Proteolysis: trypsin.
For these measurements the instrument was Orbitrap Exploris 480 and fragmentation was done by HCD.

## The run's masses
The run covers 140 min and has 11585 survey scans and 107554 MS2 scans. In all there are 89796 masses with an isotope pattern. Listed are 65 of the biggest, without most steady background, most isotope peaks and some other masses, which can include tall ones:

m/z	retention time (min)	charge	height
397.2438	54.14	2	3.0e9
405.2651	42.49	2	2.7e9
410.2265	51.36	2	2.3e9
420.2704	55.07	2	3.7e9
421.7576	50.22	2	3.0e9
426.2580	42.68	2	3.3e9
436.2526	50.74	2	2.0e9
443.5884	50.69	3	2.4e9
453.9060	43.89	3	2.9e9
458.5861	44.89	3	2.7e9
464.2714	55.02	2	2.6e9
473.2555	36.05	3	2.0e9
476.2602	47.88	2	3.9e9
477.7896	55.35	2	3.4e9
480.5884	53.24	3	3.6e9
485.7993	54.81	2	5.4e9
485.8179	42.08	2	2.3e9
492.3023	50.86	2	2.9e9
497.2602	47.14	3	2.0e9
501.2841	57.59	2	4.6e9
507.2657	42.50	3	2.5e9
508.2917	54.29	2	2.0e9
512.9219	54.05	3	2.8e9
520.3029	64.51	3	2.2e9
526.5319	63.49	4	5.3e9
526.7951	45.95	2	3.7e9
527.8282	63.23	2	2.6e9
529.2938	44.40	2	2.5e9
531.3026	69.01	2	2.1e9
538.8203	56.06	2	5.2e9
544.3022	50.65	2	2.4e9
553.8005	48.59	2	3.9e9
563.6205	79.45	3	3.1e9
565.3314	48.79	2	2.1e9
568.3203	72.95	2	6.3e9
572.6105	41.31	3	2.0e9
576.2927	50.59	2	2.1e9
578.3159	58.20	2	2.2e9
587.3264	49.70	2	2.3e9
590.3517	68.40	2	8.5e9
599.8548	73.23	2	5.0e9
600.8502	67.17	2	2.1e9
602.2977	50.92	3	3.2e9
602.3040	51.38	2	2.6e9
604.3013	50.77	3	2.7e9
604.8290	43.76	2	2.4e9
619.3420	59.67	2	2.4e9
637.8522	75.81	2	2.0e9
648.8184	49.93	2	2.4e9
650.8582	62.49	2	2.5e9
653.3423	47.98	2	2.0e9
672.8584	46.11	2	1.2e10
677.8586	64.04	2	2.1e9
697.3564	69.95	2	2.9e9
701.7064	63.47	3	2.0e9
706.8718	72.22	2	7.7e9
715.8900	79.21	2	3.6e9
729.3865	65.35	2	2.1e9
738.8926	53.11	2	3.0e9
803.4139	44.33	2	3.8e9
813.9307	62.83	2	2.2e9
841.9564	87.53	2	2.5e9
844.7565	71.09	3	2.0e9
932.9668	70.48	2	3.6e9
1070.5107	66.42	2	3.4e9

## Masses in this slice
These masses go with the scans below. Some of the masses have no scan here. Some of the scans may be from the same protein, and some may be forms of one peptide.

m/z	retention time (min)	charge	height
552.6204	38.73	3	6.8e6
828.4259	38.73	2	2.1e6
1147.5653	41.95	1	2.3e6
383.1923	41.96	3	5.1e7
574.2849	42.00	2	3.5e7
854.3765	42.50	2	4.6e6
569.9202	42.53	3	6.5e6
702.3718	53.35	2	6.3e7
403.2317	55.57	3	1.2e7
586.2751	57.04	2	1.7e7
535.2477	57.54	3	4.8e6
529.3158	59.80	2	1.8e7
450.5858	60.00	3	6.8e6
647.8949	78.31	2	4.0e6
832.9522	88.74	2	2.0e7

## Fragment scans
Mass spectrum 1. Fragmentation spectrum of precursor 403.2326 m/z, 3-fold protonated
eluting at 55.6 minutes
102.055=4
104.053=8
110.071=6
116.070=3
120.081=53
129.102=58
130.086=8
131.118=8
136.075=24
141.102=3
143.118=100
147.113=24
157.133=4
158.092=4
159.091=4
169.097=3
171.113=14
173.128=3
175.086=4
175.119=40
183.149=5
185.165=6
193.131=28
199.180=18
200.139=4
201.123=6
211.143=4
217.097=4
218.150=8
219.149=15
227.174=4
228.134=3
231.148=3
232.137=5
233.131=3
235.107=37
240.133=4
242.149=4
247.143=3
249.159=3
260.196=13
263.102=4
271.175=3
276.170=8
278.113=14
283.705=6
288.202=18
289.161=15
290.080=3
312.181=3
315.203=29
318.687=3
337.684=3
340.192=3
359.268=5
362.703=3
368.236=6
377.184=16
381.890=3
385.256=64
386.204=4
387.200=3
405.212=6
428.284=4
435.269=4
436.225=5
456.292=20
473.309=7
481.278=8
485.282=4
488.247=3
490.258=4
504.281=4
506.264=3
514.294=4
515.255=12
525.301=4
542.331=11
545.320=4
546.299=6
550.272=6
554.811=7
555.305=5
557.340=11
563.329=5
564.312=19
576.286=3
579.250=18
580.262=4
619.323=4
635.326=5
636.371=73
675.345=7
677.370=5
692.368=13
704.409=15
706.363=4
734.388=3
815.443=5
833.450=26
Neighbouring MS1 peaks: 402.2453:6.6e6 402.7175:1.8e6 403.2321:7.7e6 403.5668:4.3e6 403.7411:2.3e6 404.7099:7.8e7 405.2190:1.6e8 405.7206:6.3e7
What each peak is:
| m/z | ion |
|---|---|
| 385.256 | y(3) |
| 120.081 | imm. F |
| 175.119 | y(1) |
| 193.131 | y(3)^2 |
| 833.450 | y(7) |
| 456.292 | y(4) |
| 288.202 | y(2) |
| 219.149 | a(2) |
| 704.409 | y(6) |
| 557.340 | y(5) |
| 481.278 | y(8)^2 |
| 554.811 | y(9)^2 |
| 405.212 | internal FKE |
| 546.299 | y(9)-NH3^2 |
| 815.443 | y(7)-H2O |
| 158.092 | y(1)-NH3 |
| 102.055 | imm. E |
| 504.281 | b(4) |
| 734.388 | b(6)-H2O |
| 387.200 | internal FKE-H2O |
| 247.143 | b(2) |
| 271.175 | y(2)-NH3 |
Candidate: VFKEFTAPIR
Reliability: 99%
Source protein: Guanosine-3',5'-bis(Diphosphate) 3'-pyrophosphohydrolase (spoT_2, A0A6N2W9C4, Bacteroides intestinalis)

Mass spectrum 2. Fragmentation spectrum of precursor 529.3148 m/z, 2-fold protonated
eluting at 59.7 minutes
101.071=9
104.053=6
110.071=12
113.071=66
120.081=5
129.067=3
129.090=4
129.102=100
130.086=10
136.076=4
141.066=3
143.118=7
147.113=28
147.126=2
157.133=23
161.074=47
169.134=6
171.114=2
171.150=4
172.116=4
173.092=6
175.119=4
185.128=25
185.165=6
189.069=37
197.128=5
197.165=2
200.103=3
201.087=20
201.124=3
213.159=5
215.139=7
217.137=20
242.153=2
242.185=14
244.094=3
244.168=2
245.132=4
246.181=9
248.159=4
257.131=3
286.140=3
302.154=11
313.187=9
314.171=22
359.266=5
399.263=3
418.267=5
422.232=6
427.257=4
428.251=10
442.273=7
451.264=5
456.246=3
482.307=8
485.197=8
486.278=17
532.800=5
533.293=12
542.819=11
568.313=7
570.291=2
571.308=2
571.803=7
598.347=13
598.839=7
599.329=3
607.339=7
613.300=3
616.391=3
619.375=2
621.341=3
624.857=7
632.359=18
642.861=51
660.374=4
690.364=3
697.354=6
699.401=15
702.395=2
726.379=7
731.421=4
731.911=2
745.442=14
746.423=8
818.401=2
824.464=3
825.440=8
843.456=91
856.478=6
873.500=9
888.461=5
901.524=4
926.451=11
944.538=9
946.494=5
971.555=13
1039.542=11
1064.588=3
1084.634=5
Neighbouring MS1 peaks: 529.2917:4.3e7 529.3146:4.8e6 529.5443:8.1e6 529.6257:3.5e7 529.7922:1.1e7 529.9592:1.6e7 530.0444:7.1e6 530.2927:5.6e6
What each peak is:
| m/z | ion |
|---|---|
| 129.102 | y(1)-H2O |
| 147.113 | y(1) |
| 185.128 | b(2) |
| 157.133 | a(2) |
| 632.359 | y(6) |
| 745.442 | y(7) |
| 533.293 | y(5) |
| 130.086 | y(1)-NH3 |
| 428.251 | y(8)-H2O^2 |
| 944.538 | y(9) |
| 873.500 | y(8) |
| 313.187 | b(3) |
| 101.071 | imm. Q |
| 856.478 | y(8)-NH3 |
| 418.267 | y(4) |
| 248.159 | y(2) |
Candidate: IAQIVDGLTK
Reliability: 99%
Source protein: Guanosine-3',5'-bis(Diphosphate) 3'-pyrophosphohydrolase (spoT_2, A0A6N2W9C4, Bacteroides intestinalis)
Probable co-eluting peptide: GMIAEIKPNGTDIVK, 3+, precursor 529.29. Ions: b(2) 189.069, y(2) 246.181, b(3) 302.154, y(3) 359.266, y(8) 843.456, y(9) 971.555, y(10) 1084.634

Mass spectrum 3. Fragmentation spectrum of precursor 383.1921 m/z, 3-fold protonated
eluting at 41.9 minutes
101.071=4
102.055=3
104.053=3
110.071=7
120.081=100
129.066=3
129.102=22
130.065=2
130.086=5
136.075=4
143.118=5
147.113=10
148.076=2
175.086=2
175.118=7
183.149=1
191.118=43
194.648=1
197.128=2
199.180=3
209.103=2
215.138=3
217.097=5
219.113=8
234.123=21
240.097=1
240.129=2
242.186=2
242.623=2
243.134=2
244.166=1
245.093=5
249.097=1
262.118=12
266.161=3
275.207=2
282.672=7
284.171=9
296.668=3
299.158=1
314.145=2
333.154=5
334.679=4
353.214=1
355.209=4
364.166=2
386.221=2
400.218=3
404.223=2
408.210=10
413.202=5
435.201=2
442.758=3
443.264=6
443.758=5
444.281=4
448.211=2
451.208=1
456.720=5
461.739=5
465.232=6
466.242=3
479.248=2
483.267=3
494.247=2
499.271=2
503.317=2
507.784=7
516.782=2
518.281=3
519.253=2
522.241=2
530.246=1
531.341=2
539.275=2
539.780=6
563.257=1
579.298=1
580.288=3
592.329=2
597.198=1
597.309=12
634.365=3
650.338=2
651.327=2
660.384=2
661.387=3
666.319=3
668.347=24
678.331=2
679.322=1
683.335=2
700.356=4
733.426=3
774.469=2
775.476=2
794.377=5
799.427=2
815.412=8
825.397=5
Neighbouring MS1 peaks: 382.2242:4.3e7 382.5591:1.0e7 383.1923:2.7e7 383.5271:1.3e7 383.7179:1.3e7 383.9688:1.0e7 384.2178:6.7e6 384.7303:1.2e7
What each peak is:
| m/z | ion |
|---|---|
| 120.081 | imm. F |
| 191.118 | a(2) |
| 668.347 | y(6) |
| 129.102 | y(1)-H2O |
| 234.123 | internal FN-CO |
| 262.118 | internal FN |
| 597.309 | y(5) |
| 147.113 | y(1) |
| 408.210 | y(7)^2 |
| 284.171 | y(2) |
| 219.113 | b(2) |
| 815.412 | y(7) |
| 110.071 | imm. H |
| 465.232 | y(8)^2 |
| 130.086 | y(1)-NH3 |
| 333.154 | b(3) |
| 456.720 | y(8)-NH3^2 |
| 355.209 | y(3) |
| 334.679 | y(6)^2 |
| 101.071 | imm. Q |
| 580.288 | y(5)-NH3 |
| 483.267 | y(4) |
| 466.242 | y(4)-NH3 |
| 266.161 | y(2)-H2O |
| 209.103 | internal AH |
| 314.145 | internal ANQ |
| 299.158 | y(5)^2 |
Candidate: AFNFANQAHK
Reliability: 99%
Source protein: Guanosine-3',5'-bis(Diphosphate) 3'-pyrophosphohydrolase (spoT_2, A0A6N2W9C4, Bacteroides intestinalis)

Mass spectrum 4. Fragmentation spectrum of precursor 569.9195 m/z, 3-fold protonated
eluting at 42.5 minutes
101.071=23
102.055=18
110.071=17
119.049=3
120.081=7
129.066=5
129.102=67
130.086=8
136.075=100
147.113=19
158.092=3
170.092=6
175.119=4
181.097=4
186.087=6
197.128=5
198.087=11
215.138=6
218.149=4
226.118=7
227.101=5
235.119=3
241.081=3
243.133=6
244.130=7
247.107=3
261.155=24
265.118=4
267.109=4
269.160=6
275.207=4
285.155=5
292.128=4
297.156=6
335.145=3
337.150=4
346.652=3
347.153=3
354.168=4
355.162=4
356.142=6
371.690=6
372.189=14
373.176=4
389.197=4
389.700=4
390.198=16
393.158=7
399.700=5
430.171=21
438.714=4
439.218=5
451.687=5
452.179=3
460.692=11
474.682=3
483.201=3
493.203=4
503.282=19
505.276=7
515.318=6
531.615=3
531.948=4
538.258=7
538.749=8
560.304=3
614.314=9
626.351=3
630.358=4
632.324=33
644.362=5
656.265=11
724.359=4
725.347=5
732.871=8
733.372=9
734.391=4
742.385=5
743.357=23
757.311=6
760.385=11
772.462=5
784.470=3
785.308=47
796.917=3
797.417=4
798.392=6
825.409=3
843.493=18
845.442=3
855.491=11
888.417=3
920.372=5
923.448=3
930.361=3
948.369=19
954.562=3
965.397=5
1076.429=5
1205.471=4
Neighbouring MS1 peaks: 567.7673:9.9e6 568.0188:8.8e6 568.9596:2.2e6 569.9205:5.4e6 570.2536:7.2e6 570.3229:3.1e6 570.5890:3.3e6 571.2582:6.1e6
What each peak is:
| m/z | ion |
|---|---|
| 136.075 | imm. Y |
| 129.102 | y(1)-H2O |
| 785.308 | b(6) |
| 632.324 | y(5) |
| 261.155 | y(2) |
| 101.071 | imm. Q |
| 743.357 | y(6)-NH3 |
| 430.171 | b(3) |
| 503.282 | y(4) |
| 948.369 | b(7) |
| 147.113 | y(1) |
| 102.055 | imm. E |
| 110.071 | imm. H |
| 390.198 | y(3) |
| 372.189 | y(3)-H2O |
| 760.385 | y(6) |
| 656.265 | b(5) |
| 614.314 | y(5)-H2O |
| 130.086 | y(1)-NH3 |
| 393.158 | b(6)^2 |
| 244.130 | y(2)-NH3 |
| 371.690 | y(6)-H2O^2 |
| 356.142 | internal PEE |
| 243.133 | internal EI |
| 757.311 | a(6) |
| 215.138 | internal EI-CO |
| 1076.429 | b(8) |
| 920.372 | a(7) |
| 227.101 | internal PE |
| 292.128 | internal YQ |
| 493.203 | internal EHPE |
| 1205.471 | b(9) |
| 265.118 | a(2) |
| 267.109 | internal EH |
| 923.448 | y(7) |
| 235.119 | internal HP |
| 930.361 | b(7)-H2O |
Candidate: YEHPEEYQEIENK
Reliability: 99%
Source protein: Guanosine-3',5'-bis(Diphosphate) 3'-pyrophosphohydrolase (spoT_2, A0A6N2W9C4, Bacteroides intestinalis)

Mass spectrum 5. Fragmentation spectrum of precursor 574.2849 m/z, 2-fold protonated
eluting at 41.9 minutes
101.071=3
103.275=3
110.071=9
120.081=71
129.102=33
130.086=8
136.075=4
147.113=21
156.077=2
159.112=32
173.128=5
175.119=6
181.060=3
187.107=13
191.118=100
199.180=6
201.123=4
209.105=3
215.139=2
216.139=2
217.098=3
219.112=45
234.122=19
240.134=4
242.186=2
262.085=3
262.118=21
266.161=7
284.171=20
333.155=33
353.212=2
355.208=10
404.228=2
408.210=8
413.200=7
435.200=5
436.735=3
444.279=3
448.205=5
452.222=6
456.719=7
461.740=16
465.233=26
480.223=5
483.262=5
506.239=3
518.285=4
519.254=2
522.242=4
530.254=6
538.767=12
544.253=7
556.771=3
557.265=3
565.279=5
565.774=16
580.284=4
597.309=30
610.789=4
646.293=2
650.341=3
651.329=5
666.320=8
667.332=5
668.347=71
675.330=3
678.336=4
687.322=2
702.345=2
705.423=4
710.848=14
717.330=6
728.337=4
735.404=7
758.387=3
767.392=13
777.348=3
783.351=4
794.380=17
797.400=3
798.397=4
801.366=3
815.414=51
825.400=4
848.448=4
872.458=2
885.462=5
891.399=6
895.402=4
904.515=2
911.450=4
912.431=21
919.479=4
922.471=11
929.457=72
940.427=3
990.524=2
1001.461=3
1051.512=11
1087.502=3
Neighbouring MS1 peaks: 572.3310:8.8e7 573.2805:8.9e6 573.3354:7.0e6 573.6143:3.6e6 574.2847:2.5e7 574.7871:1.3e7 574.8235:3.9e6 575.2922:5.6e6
The same neutral mass as scan 3, in a different charge state and at about the same time. Recurring here: that scan's y(2), y(3), y(4), y(5), y(6), y(7), y(7)^2 and y(8)^2.
What each peak is:
| m/z | ion |
|---|---|
| 191.118 | a(2) |
| 929.457 | y(8) |
| 120.081 | imm. F |
| 668.347 | y(6) |
| 815.414 | y(7) |
| 219.112 | b(2) |
| 333.155 | b(3) |
| 129.102 | y(1)-H2O |
| 597.309 | y(5) |
| 465.233 | y(8)^2 |
| 262.118 | internal FN |
| 147.113 | y(1) |
| 912.431 | y(8)-NH3 |
| 284.171 | y(2) |
| 234.122 | internal FN-CO |
| 565.774 | prec-NH3^2 |
| 538.767 | y(9)^2 |
| 355.208 | y(3) |
| 110.071 | imm. H |
| 130.086 | y(1)-NH3 |
| 408.210 | y(7)^2 |
| 266.161 | y(2)-H2O |
| 456.719 | y(8)-NH3^2 |
| 530.254 | y(9)-NH3^2 |
| 480.223 | b(4) |
| 483.262 | y(4) |
| 565.279 | prec-H2O^2 |
| 580.284 | y(5)-NH3 |
| 209.105 | internal AH |
| 1001.461 | b(9) |
| 101.071 | imm. Q |
Candidate: AFNFANQAHK
Reliability: 99%
Source protein: Guanosine-3',5'-bis(Diphosphate) 3'-pyrophosphohydrolase (spoT_2, A0A6N2W9C4, Bacteroides intestinalis)

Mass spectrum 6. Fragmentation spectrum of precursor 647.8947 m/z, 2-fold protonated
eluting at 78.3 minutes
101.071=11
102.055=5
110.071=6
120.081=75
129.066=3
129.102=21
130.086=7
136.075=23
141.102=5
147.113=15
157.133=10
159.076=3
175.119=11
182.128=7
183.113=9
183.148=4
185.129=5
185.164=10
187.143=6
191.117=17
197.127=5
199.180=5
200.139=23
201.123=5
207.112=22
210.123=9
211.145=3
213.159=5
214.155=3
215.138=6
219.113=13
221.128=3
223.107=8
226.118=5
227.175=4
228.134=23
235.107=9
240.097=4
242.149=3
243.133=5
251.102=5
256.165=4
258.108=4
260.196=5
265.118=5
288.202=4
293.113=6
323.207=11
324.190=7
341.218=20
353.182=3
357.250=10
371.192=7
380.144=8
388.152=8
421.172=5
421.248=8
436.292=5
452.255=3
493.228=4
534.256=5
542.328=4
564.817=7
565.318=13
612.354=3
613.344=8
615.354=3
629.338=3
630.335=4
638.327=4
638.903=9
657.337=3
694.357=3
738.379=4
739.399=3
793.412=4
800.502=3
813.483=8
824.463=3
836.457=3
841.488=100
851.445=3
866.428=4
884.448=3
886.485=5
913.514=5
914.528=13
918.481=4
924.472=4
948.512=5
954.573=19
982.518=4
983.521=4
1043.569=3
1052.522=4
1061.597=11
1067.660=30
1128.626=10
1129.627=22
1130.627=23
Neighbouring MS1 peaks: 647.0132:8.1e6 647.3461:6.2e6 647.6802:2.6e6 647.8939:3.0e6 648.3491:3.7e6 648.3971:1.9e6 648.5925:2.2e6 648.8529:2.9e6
What each peak is:
| m/z | ion |
|---|---|
| 841.488 | y(7) |
| 1067.660 | y(9) |
| 228.134 | b(2) |
| 200.139 | a(2) |
| 341.218 | b(3) |
| 954.573 | y(8) |
| 175.119 | y(1) |
| 101.071 | a(1) |
| 323.207 | b(3)-H2O |
| 210.123 | b(2)-H2O |
| 421.248 | y(7)^2 |
| 324.190 | b(3)-NH3 |
| 436.292 | b(4)-H2O |
| 288.202 | y(2) |
| 824.463 | y(7)-NH3 |
Candidate: QVIIPTNLQIR
Reliability: 99%
Source protein: LacI family transcriptional regulator (DWZ32_20660, A0AB37M7R6, Bacteroides intestinalis)
Probable co-eluting peptide: SFFTNTIQPLK, 2+, precursor 648.35. Ions: y(1) 147.113, b(2) 235.107, y(2) 260.196, y(3) 357.250, y(7) 813.483, y(8) 914.528, y(9) 1061.597

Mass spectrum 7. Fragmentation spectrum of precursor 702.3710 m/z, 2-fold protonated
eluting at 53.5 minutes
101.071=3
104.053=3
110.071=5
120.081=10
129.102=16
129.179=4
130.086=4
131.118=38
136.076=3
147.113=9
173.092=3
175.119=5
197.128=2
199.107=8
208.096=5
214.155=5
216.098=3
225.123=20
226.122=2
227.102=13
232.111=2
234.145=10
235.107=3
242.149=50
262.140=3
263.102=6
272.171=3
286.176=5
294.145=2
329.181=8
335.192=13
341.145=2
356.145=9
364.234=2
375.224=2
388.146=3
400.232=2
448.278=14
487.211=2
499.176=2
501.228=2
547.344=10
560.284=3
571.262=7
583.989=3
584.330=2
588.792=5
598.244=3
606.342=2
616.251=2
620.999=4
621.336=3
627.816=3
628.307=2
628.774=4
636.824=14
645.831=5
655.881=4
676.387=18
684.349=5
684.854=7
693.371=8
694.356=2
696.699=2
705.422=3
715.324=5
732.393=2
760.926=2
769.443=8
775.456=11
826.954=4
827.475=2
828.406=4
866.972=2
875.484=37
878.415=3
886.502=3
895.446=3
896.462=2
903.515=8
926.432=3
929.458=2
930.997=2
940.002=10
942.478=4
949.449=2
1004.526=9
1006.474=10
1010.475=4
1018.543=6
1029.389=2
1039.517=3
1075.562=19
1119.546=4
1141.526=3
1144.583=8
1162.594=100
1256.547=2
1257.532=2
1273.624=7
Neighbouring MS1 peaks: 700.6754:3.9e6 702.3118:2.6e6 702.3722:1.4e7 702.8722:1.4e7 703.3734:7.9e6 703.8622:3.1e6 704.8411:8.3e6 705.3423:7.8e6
What each peak is:
| m/z | ion |
|---|---|
| 1162.594 | y(11) |
| 242.149 | b(2) |
| 225.123 | b(2)-NH3 |
| 1075.562 | y(10) |
| 676.387 | y(6) |
| 129.102 | y(1)-H2O |
| 636.824 | y(12)-H2O^2 |
| 448.278 | y(4) |
| 335.192 | y(3) |
| 775.456 | y(7) |
| 234.145 | y(2) |
| 547.344 | y(5) |
| 147.113 | y(1) |
| 903.515 | y(8) |
| 1144.583 | y(11)-H2O |
| 693.371 | prec-H2O^2 |
| 329.181 | b(3) |
| 1273.624 | y(12)-NH3 |
| 1018.543 | y(9) |
| 645.831 | y(12)^2 |
| 214.155 | a(2) |
| 130.086 | y(1)-NH3 |
| 101.071 | imm. Q |
| 388.146 | internal QSGD |
| 216.098 | internal QS |
| 501.228 | b(5) |
Candidate: LQSGDQVEVLTSK
Reliability: 99%
Source protein: Guanosine-3',5'-bis(Diphosphate) 3'-pyrophosphohydrolase (spoT_2, A0A6N2W9C4, Bacteroides intestinalis)
Probable co-eluting peptide: FDMDYNKDIDK, 2+, precursor 702.31. Ions: y(2) 262.140, b(2) 263.102, y(3) 375.224, y(6) 732.393, y(7) 895.446, y(8) 1010.475, y(10) 1256.547

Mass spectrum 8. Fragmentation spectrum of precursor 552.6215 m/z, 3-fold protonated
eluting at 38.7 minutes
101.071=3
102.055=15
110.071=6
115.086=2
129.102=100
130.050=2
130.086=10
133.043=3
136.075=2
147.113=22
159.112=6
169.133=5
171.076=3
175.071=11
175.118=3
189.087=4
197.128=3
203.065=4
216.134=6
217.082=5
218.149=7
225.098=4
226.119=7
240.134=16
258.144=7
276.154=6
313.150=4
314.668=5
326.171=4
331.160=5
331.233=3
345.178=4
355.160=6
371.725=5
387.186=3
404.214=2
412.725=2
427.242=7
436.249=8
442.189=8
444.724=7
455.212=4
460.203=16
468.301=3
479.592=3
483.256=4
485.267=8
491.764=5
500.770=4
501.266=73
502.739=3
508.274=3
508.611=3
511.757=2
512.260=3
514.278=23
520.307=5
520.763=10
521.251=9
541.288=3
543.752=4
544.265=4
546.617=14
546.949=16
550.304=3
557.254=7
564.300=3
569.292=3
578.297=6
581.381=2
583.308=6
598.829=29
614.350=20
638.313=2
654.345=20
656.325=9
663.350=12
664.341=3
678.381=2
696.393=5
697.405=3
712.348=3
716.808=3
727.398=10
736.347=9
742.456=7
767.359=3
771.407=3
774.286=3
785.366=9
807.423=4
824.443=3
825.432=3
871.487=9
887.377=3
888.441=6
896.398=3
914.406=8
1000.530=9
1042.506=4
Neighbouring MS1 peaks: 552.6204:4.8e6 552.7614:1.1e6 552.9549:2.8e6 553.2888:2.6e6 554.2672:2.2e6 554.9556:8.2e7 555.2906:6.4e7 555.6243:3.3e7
What each peak is:
| m/z | ion |
|---|---|
| 129.102 | y(1)-H2O |
| 501.266 | y(4) |
| 598.829 | y(10)^2 |
| 514.278 | y(13)^3 |
| 147.113 | y(1) |
| 654.345 | y(11)-H2O^2 |
| 614.350 | y(5) |
| 460.203 | b(4) |
| 546.949 | prec-NH3^3 |
| 102.055 | imm. E |
| 546.617 | prec-H2O^3 |
| 663.350 | y(11)^2 |
| 175.071 | a(2) |
| 727.398 | y(12)^2 |
| 130.086 | y(1)-NH3 |
| 1000.530 | y(8) |
| 656.325 | b(6) |
| 785.366 | b(7) |
| 871.487 | y(7) |
| 914.406 | b(8) |
| 485.267 | y(12)^3 |
| 436.249 | y(7)^2 |
| 442.189 | b(4)-H2O |
| 427.242 | y(7)-H2O^2 |
| 226.119 | internal PQ |
| 557.254 | b(5) |
| 258.144 | y(2)-H2O |
| 216.134 | internal SK |
| 578.297 | b(10)^2 |
| 583.308 | internal PVEEK |
| 276.154 | y(2) |
| 355.160 | internal PQE |
| 696.393 | internal PVEEKI |
| 371.725 | y(6)^2 |
| 169.133 | internal PV-CO |
| 331.160 | b(3) |
| 491.764 | y(8)-H2O^2 |
| 203.065 | b(2) |
| 1042.506 | b(9) |
| 313.150 | b(3)-H2O |
| 326.171 | internal EPV |
| 455.212 | internal EPVE |
| 500.770 | y(8)^2 |
| 345.178 | internal SKE |
| 483.256 | y(4)-H2O |
| 101.071 | imm. Q |
| 197.128 | internal PV |
| 387.186 | y(3)-NH3 |
| 767.359 | b(7)-H2O |
| 569.292 | b(10)-H2O^2 |
| 896.398 | b(8)-H2O |
| 550.304 | y(9)^2 |
| 638.313 | b(6)-H2O |
| 404.214 | y(3) |
Candidate: DSKEPVEEKIPQEK
Reliability: 99%
Source protein: Guanosine-3',5'-bis(Diphosphate) 3'-pyrophosphohydrolase (spoT_2, A0A6N2W9C4, Bacteroides intestinalis)
Probable co-eluting peptide: TDC(+57.02)M(+15.99)LHIAK, 2+, precursor 552.76. Ions: b(2) 217.082, y(2) 218.149, y(3) 331.233, y(5) 581.381, b(6) 774.286, b(7) 887.377, y(7) 888.441

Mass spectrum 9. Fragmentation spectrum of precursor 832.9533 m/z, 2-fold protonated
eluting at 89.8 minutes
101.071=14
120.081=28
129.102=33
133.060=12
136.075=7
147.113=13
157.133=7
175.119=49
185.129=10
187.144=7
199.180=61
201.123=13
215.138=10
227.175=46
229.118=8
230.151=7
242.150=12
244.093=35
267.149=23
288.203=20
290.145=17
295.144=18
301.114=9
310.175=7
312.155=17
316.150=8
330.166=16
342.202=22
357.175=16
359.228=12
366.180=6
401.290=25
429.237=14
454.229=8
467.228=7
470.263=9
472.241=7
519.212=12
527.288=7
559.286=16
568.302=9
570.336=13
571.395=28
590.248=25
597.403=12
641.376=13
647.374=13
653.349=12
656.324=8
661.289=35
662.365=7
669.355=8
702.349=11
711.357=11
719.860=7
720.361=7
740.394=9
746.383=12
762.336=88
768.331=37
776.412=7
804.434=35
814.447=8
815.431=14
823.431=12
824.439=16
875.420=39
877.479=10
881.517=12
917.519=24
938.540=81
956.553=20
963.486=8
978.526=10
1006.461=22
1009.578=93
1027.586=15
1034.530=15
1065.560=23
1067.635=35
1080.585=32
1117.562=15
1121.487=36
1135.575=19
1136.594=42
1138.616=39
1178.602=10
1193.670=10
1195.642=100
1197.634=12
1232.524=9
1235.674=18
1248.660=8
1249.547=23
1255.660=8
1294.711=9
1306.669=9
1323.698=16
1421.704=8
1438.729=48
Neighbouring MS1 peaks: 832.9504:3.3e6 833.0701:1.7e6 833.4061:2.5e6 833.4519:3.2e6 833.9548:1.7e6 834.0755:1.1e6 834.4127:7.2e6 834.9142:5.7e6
What each peak is:
| m/z | ion |
|---|---|
| 175.119 | y(1) |
| 804.434 | y(7) |
| 1080.585 | y(9) |
| 917.519 | y(8) |
| 824.439 | prec-NH3^2 |
| 570.336 | y(5) |
| 641.376 | y(6) |
| 242.150 | b(3) |
| 185.129 | b(2) |
| 1193.670 | y(10) |
| 1294.711 | y(11) |
| 454.229 | b(5)-H2O |
| 136.075 | imm. Y |
| 472.241 | b(5) |
| 776.412 | y(14)^2 |
| 157.133 | a(2) |
Candidate: IAGETLYIYAPLANR
Reliability: 90%
Source protein: Guanosine-3',5'-bis(Diphosphate) 3'-pyrophosphohydrolase (spoT_2, A0A6N2W9C4, Bacteroides intestinalis)
Probable co-eluting peptide: FFATKPAEAATLQDMITAANDDR, 3+, precursor 833.07. Ions: y(2) 290.145, b(2) 295.144, b(3) 366.180, b(4) 467.228, y(6) 661.289, y(7) 762.336, y(8) 875.420, y(9) 1006.461, b(10) 1034.530, y(10) 1121.487, b(11) 1135.575, b(12) 1248.660, y(11) 1249.547

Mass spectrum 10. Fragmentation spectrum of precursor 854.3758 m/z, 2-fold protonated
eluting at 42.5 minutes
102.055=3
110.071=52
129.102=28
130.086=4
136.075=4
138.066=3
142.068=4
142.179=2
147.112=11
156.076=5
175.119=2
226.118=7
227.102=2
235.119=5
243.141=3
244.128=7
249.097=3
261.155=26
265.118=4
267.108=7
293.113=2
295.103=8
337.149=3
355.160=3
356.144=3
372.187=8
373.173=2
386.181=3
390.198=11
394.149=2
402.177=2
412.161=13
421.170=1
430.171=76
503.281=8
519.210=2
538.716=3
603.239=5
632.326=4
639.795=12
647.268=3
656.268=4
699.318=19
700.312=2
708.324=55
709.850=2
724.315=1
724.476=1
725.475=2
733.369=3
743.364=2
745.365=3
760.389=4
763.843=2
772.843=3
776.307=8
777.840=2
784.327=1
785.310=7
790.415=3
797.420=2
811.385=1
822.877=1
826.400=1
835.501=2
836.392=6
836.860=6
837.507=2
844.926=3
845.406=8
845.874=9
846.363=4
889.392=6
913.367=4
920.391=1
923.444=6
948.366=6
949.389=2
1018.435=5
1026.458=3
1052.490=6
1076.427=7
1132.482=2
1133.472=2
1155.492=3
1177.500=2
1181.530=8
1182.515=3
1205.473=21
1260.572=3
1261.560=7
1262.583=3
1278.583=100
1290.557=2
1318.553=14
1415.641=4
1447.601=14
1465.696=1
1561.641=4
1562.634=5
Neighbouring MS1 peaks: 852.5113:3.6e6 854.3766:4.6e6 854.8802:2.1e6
The same neutral mass as scan 4, in a different charge state and at about the same time. Shared peaks include scan 4's b(9), y(1), y(2), y(3), y(4), y(5), y(6) and y(7).
What each peak is:
| m/z | ion |
|---|---|
| 1278.583 | y(10) |
| 430.171 | b(3) |
| 708.324 | y(11)^2 |
| 110.071 | imm. H |
| 129.102 | y(1)-H2O |
| 261.155 | y(2) |
| 1205.473 | b(9) |
| 699.318 | y(11)-H2O^2 |
| 1318.553 | b(10) |
| 1447.601 | b(11) |
| 412.161 | b(3)-H2O |
| 639.795 | y(10)^2 |
| 147.112 | y(1) |
| 390.198 | y(3) |
| 372.187 | y(3)-H2O |
| 776.307 | internal PEEYQE |
| 503.281 | y(4) |
| 1181.530 | y(9) |
| 244.128 | y(2)-NH3 |
| 1261.560 | y(10)-NH3 |
| 785.310 | b(6) |
| 1076.427 | b(8) |
| 267.108 | internal EH |
| 923.444 | y(7) |
| 948.366 | b(7) |
| 1052.490 | y(8) |
| 235.119 | internal HP |
| 1562.634 | b(12)+i |
| 603.239 | b(9)^2 |
| 656.268 | b(5) |
| 136.075 | imm. Y |
| 632.326 | y(5) |
| 1561.641 | b(12) |
| 760.389 | y(6) |
| 265.118 | a(2) |
| 130.086 | y(1)-NH3 |
| 1415.641 | y(11) |
| 772.843 | y(12)^2 |
| 356.144 | internal PEE |
| 1260.572 | y(10)-H2O |
| 102.055 | imm. E |
| 647.268 | internal PEEYQ |
| 249.097 | internal EH-H2O |
| 538.716 | b(8)^2 |
| 293.113 | b(2) |
| 373.173 | y(3)-NH3 |
| 227.102 | internal PE |
| 519.210 | internal PEEY |
| 1290.557 | a(10) |
| 402.177 | a(3) |
| 763.843 | y(12)-H2O^2 |
| 421.170 | internal EYQ |
Candidate: YEHPEEYQEIENK
Reliability: 99%
Source protein: Guanosine-3',5'-bis(Diphosphate) 3'-pyrophosphohydrolase (spoT_2, A0A6N2W9C4, Bacteroides intestinalis)

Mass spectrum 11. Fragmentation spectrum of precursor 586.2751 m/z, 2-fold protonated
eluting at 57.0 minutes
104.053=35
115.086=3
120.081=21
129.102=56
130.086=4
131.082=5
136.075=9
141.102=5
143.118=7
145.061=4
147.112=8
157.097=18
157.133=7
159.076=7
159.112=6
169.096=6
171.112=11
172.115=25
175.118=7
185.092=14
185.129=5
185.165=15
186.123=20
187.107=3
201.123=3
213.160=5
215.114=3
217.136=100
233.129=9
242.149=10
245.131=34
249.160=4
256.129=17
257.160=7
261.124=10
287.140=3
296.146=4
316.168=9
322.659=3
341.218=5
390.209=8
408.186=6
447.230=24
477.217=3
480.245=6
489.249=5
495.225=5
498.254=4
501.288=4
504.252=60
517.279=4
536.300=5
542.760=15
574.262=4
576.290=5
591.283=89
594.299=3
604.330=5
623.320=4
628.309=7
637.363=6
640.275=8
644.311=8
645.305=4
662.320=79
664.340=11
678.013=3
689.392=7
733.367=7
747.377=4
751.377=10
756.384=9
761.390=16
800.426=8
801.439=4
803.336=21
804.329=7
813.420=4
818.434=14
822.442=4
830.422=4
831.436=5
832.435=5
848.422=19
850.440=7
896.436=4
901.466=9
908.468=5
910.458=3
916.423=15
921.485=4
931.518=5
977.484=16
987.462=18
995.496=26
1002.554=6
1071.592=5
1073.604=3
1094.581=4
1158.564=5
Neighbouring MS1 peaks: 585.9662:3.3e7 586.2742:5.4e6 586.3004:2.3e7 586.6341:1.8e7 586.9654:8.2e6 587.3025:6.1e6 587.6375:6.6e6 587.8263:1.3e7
What each peak is:
| m/z | ion |
|---|---|
| 129.102 | y(1)-H2O |
| 120.081 | imm. F |
| 803.336 | y(6) |
| 157.097 | a(2) |
| 987.462 | y(8) |
| 256.129 | b(3) |
| 542.760 | y(9)^2 |
| 916.423 | y(7) |
| 185.092 | b(2) |
| 136.075 | imm. Y |
| 640.275 | y(5) |
| 147.112 | y(1) |
| 480.245 | y(4) |
| 130.086 | y(1)-NH3 |
Candidate: SPALYC(+57.02)GFEK
Reliability: 90%
Source protein: Glycosyltransferase, group 2 family protein (HMPREF2531_05430, A0A139KMK8, Bacteroides intestinalis)
Probable co-eluting peptide: MLAGKPYFSVASGGGTGR, 3+, precursor 585.97. Ions: y(1) 175.118, b(2) 245.131, b(3) 316.168, y(4) 390.209, y(5) 447.230, b(5) 501.288, y(6) 504.252, y(7) 591.283, y(8) 662.320, y(9) 761.390, y(10) 848.422, b(8) 908.468, b(9) 995.496

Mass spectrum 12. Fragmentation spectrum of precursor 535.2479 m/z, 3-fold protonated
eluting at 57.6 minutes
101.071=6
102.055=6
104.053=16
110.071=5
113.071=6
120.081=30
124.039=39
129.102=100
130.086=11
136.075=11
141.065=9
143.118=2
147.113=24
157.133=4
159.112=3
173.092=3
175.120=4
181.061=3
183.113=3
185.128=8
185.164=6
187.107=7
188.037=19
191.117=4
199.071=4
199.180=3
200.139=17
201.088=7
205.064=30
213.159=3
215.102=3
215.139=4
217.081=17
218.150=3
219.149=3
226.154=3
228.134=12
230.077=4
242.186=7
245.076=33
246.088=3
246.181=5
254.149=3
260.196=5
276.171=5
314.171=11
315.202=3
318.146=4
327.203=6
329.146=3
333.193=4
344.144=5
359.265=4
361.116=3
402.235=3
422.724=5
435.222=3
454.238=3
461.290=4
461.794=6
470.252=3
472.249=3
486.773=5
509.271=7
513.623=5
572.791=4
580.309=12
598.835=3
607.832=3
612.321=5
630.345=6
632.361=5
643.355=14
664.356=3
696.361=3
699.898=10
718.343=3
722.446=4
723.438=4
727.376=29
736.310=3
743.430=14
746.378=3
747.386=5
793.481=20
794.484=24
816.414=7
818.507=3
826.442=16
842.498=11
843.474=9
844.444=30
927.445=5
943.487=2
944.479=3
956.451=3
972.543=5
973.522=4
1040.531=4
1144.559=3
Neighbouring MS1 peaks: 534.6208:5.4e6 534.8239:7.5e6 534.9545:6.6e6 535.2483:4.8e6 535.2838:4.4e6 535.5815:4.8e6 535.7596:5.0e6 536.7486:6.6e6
What each peak is:
| m/z | ion |
|---|---|
| 129.102 | y(1)-H2O |
| 120.081 | imm. F |
| 147.113 | y(1) |
| 104.053 | imm. M |
| 130.086 | y(1)-NH3 |
| 816.414 | y(7) |
| 102.055 | imm. E |
| 101.071 | imm. Q |
| 612.321 | y(5) |
| 110.071 | imm. H |
| 927.445 | y(8)-NH3 |
| 572.791 | y(10)^2 |
| 333.193 | y(2) |
| 1144.559 | y(10) |
| 944.479 | y(8) |
| 361.116 | b(3) |
| 470.252 | y(3) |
| 246.088 | b(2) |
Candidate: MNDVAEQGFAAHWK
Reliability: 90%
Source protein: Guanosine-3',5'-bis(Diphosphate) 3'-pyrophosphohydrolase (spoT_2, A0A6N2W9C4, Bacteroides intestinalis)
Probable co-eluting peptide: DEVFAGYAAK, 2+, precursor 535.76. Ions: y(2) 218.150, b(2) 245.076, b(3) 344.144, y(5) 509.271, y(6) 580.309, y(7) 727.376, y(8) 826.442

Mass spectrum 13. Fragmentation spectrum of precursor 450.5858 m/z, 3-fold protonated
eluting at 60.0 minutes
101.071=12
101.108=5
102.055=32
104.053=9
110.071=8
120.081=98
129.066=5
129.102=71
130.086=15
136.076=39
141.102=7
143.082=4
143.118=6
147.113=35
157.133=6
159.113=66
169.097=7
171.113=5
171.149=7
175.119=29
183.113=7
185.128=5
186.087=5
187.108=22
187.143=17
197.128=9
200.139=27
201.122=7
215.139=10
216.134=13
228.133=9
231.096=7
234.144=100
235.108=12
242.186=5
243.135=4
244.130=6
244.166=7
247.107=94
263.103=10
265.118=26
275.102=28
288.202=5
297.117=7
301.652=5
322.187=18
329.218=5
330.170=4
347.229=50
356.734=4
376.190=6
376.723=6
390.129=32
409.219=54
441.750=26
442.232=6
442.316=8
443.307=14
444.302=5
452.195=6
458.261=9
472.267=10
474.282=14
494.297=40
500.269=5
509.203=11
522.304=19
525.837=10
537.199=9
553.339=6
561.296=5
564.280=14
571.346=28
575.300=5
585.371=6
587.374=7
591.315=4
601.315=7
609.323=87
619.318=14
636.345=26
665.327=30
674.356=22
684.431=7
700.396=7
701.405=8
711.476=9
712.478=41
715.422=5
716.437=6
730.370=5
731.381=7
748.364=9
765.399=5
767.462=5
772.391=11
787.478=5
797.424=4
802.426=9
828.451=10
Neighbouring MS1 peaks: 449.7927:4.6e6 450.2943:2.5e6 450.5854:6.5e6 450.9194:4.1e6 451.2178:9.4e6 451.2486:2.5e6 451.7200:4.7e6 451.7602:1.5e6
What each peak is:
| m/z | ion |
|---|---|
| 120.081 | imm. F |
| 409.219 | y(3) |
| 102.055 | imm. E |
| 175.119 | y(1) |
| 636.345 | y(5) |
| 522.304 | y(4) |
| 322.187 | y(2) |
| 619.318 | y(5)-NH3 |
| 828.451 | b(7) |
| 748.364 | y(6)-NH3 |
| 101.108 | imm. K |
| 242.186 | b(2) |
Candidate: IKTELENLSFR
Reliability: 99%
Source protein: Guanosine-3',5'-bis(Diphosphate) 3'-pyrophosphohydrolase (spoT_2, A0A6N2W9C4, Bacteroides intestinalis)
Probable co-eluting peptide: EYDFLSK, 2+, precursor 451.22. Ions: y(1) 147.113, y(2) 234.144, y(3) 347.229, y(4) 494.297, y(5) 609.323, y(6) 772.391

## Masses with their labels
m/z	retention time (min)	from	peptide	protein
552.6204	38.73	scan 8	DSKEPVEEKIPQEK	Guanosine-3',5'-bis(Diphosphate) 3'-pyrophosphohydrolase (A0A6N2W9C4)
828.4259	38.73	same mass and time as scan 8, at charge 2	DSKEPVEEKIPQEK	Guanosine-3',5'-bis(Diphosphate) 3'-pyrophosphohydrolase (A0A6N2W9C4)
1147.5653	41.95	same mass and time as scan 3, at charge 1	AFNFANQAHK	Guanosine-3',5'-bis(Diphosphate) 3'-pyrophosphohydrolase (A0A6N2W9C4)
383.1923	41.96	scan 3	AFNFANQAHK	Guanosine-3',5'-bis(Diphosphate) 3'-pyrophosphohydrolase (A0A6N2W9C4)
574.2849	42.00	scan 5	AFNFANQAHK	Guanosine-3',5'-bis(Diphosphate) 3'-pyrophosphohydrolase (A0A6N2W9C4)
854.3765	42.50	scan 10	YEHPEEYQEIENK	Guanosine-3',5'-bis(Diphosphate) 3'-pyrophosphohydrolase (A0A6N2W9C4)
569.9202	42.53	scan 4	YEHPEEYQEIENK	Guanosine-3',5'-bis(Diphosphate) 3'-pyrophosphohydrolase (A0A6N2W9C4)
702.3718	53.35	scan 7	LQSGDQVEVLTSK	Guanosine-3',5'-bis(Diphosphate) 3'-pyrophosphohydrolase (A0A6N2W9C4)
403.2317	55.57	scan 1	VFKEFTAPIR	Guanosine-3',5'-bis(Diphosphate) 3'-pyrophosphohydrolase (A0A6N2W9C4)
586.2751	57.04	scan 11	SPALYC(+57.02)GFEK	Glycosyltransferase, group 2 family protein (A0A139KMK8)
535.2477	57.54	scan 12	MNDVAEQGFAAHWK	Guanosine-3',5'-bis(Diphosphate) 3'-pyrophosphohydrolase (A0A6N2W9C4)
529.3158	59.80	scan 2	IAQIVDGLTK	Guanosine-3',5'-bis(Diphosphate) 3'-pyrophosphohydrolase (A0A6N2W9C4)
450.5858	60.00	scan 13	IKTELENLSFR	Guanosine-3',5'-bis(Diphosphate) 3'-pyrophosphohydrolase (A0A6N2W9C4)
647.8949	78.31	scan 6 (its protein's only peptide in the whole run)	QVIIPTNLQIR	LacI family transcriptional regulator (A0AB37M7R6) (rests on one peptide)
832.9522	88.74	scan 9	IAGETLYIYAPLANR	Guanosine-3',5'-bis(Diphosphate) 3'-pyrophosphohydrolase (A0A6N2W9C4)

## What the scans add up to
- Scans 1, 2, 3, 4, 5, 7, 8, 9, 10, 12 and 13: 9 peptides of Guanosine-3',5'-bis(Diphosphate) 3'-pyrophosphohydrolase (spoT_2, A0A6N2W9C4, Bacteroides intestinalis). These scans cover residues 44-53, 112-121, 177-191, 197-220, 231-240, 352-365, 461-473 and 584-597 of its 752 residues.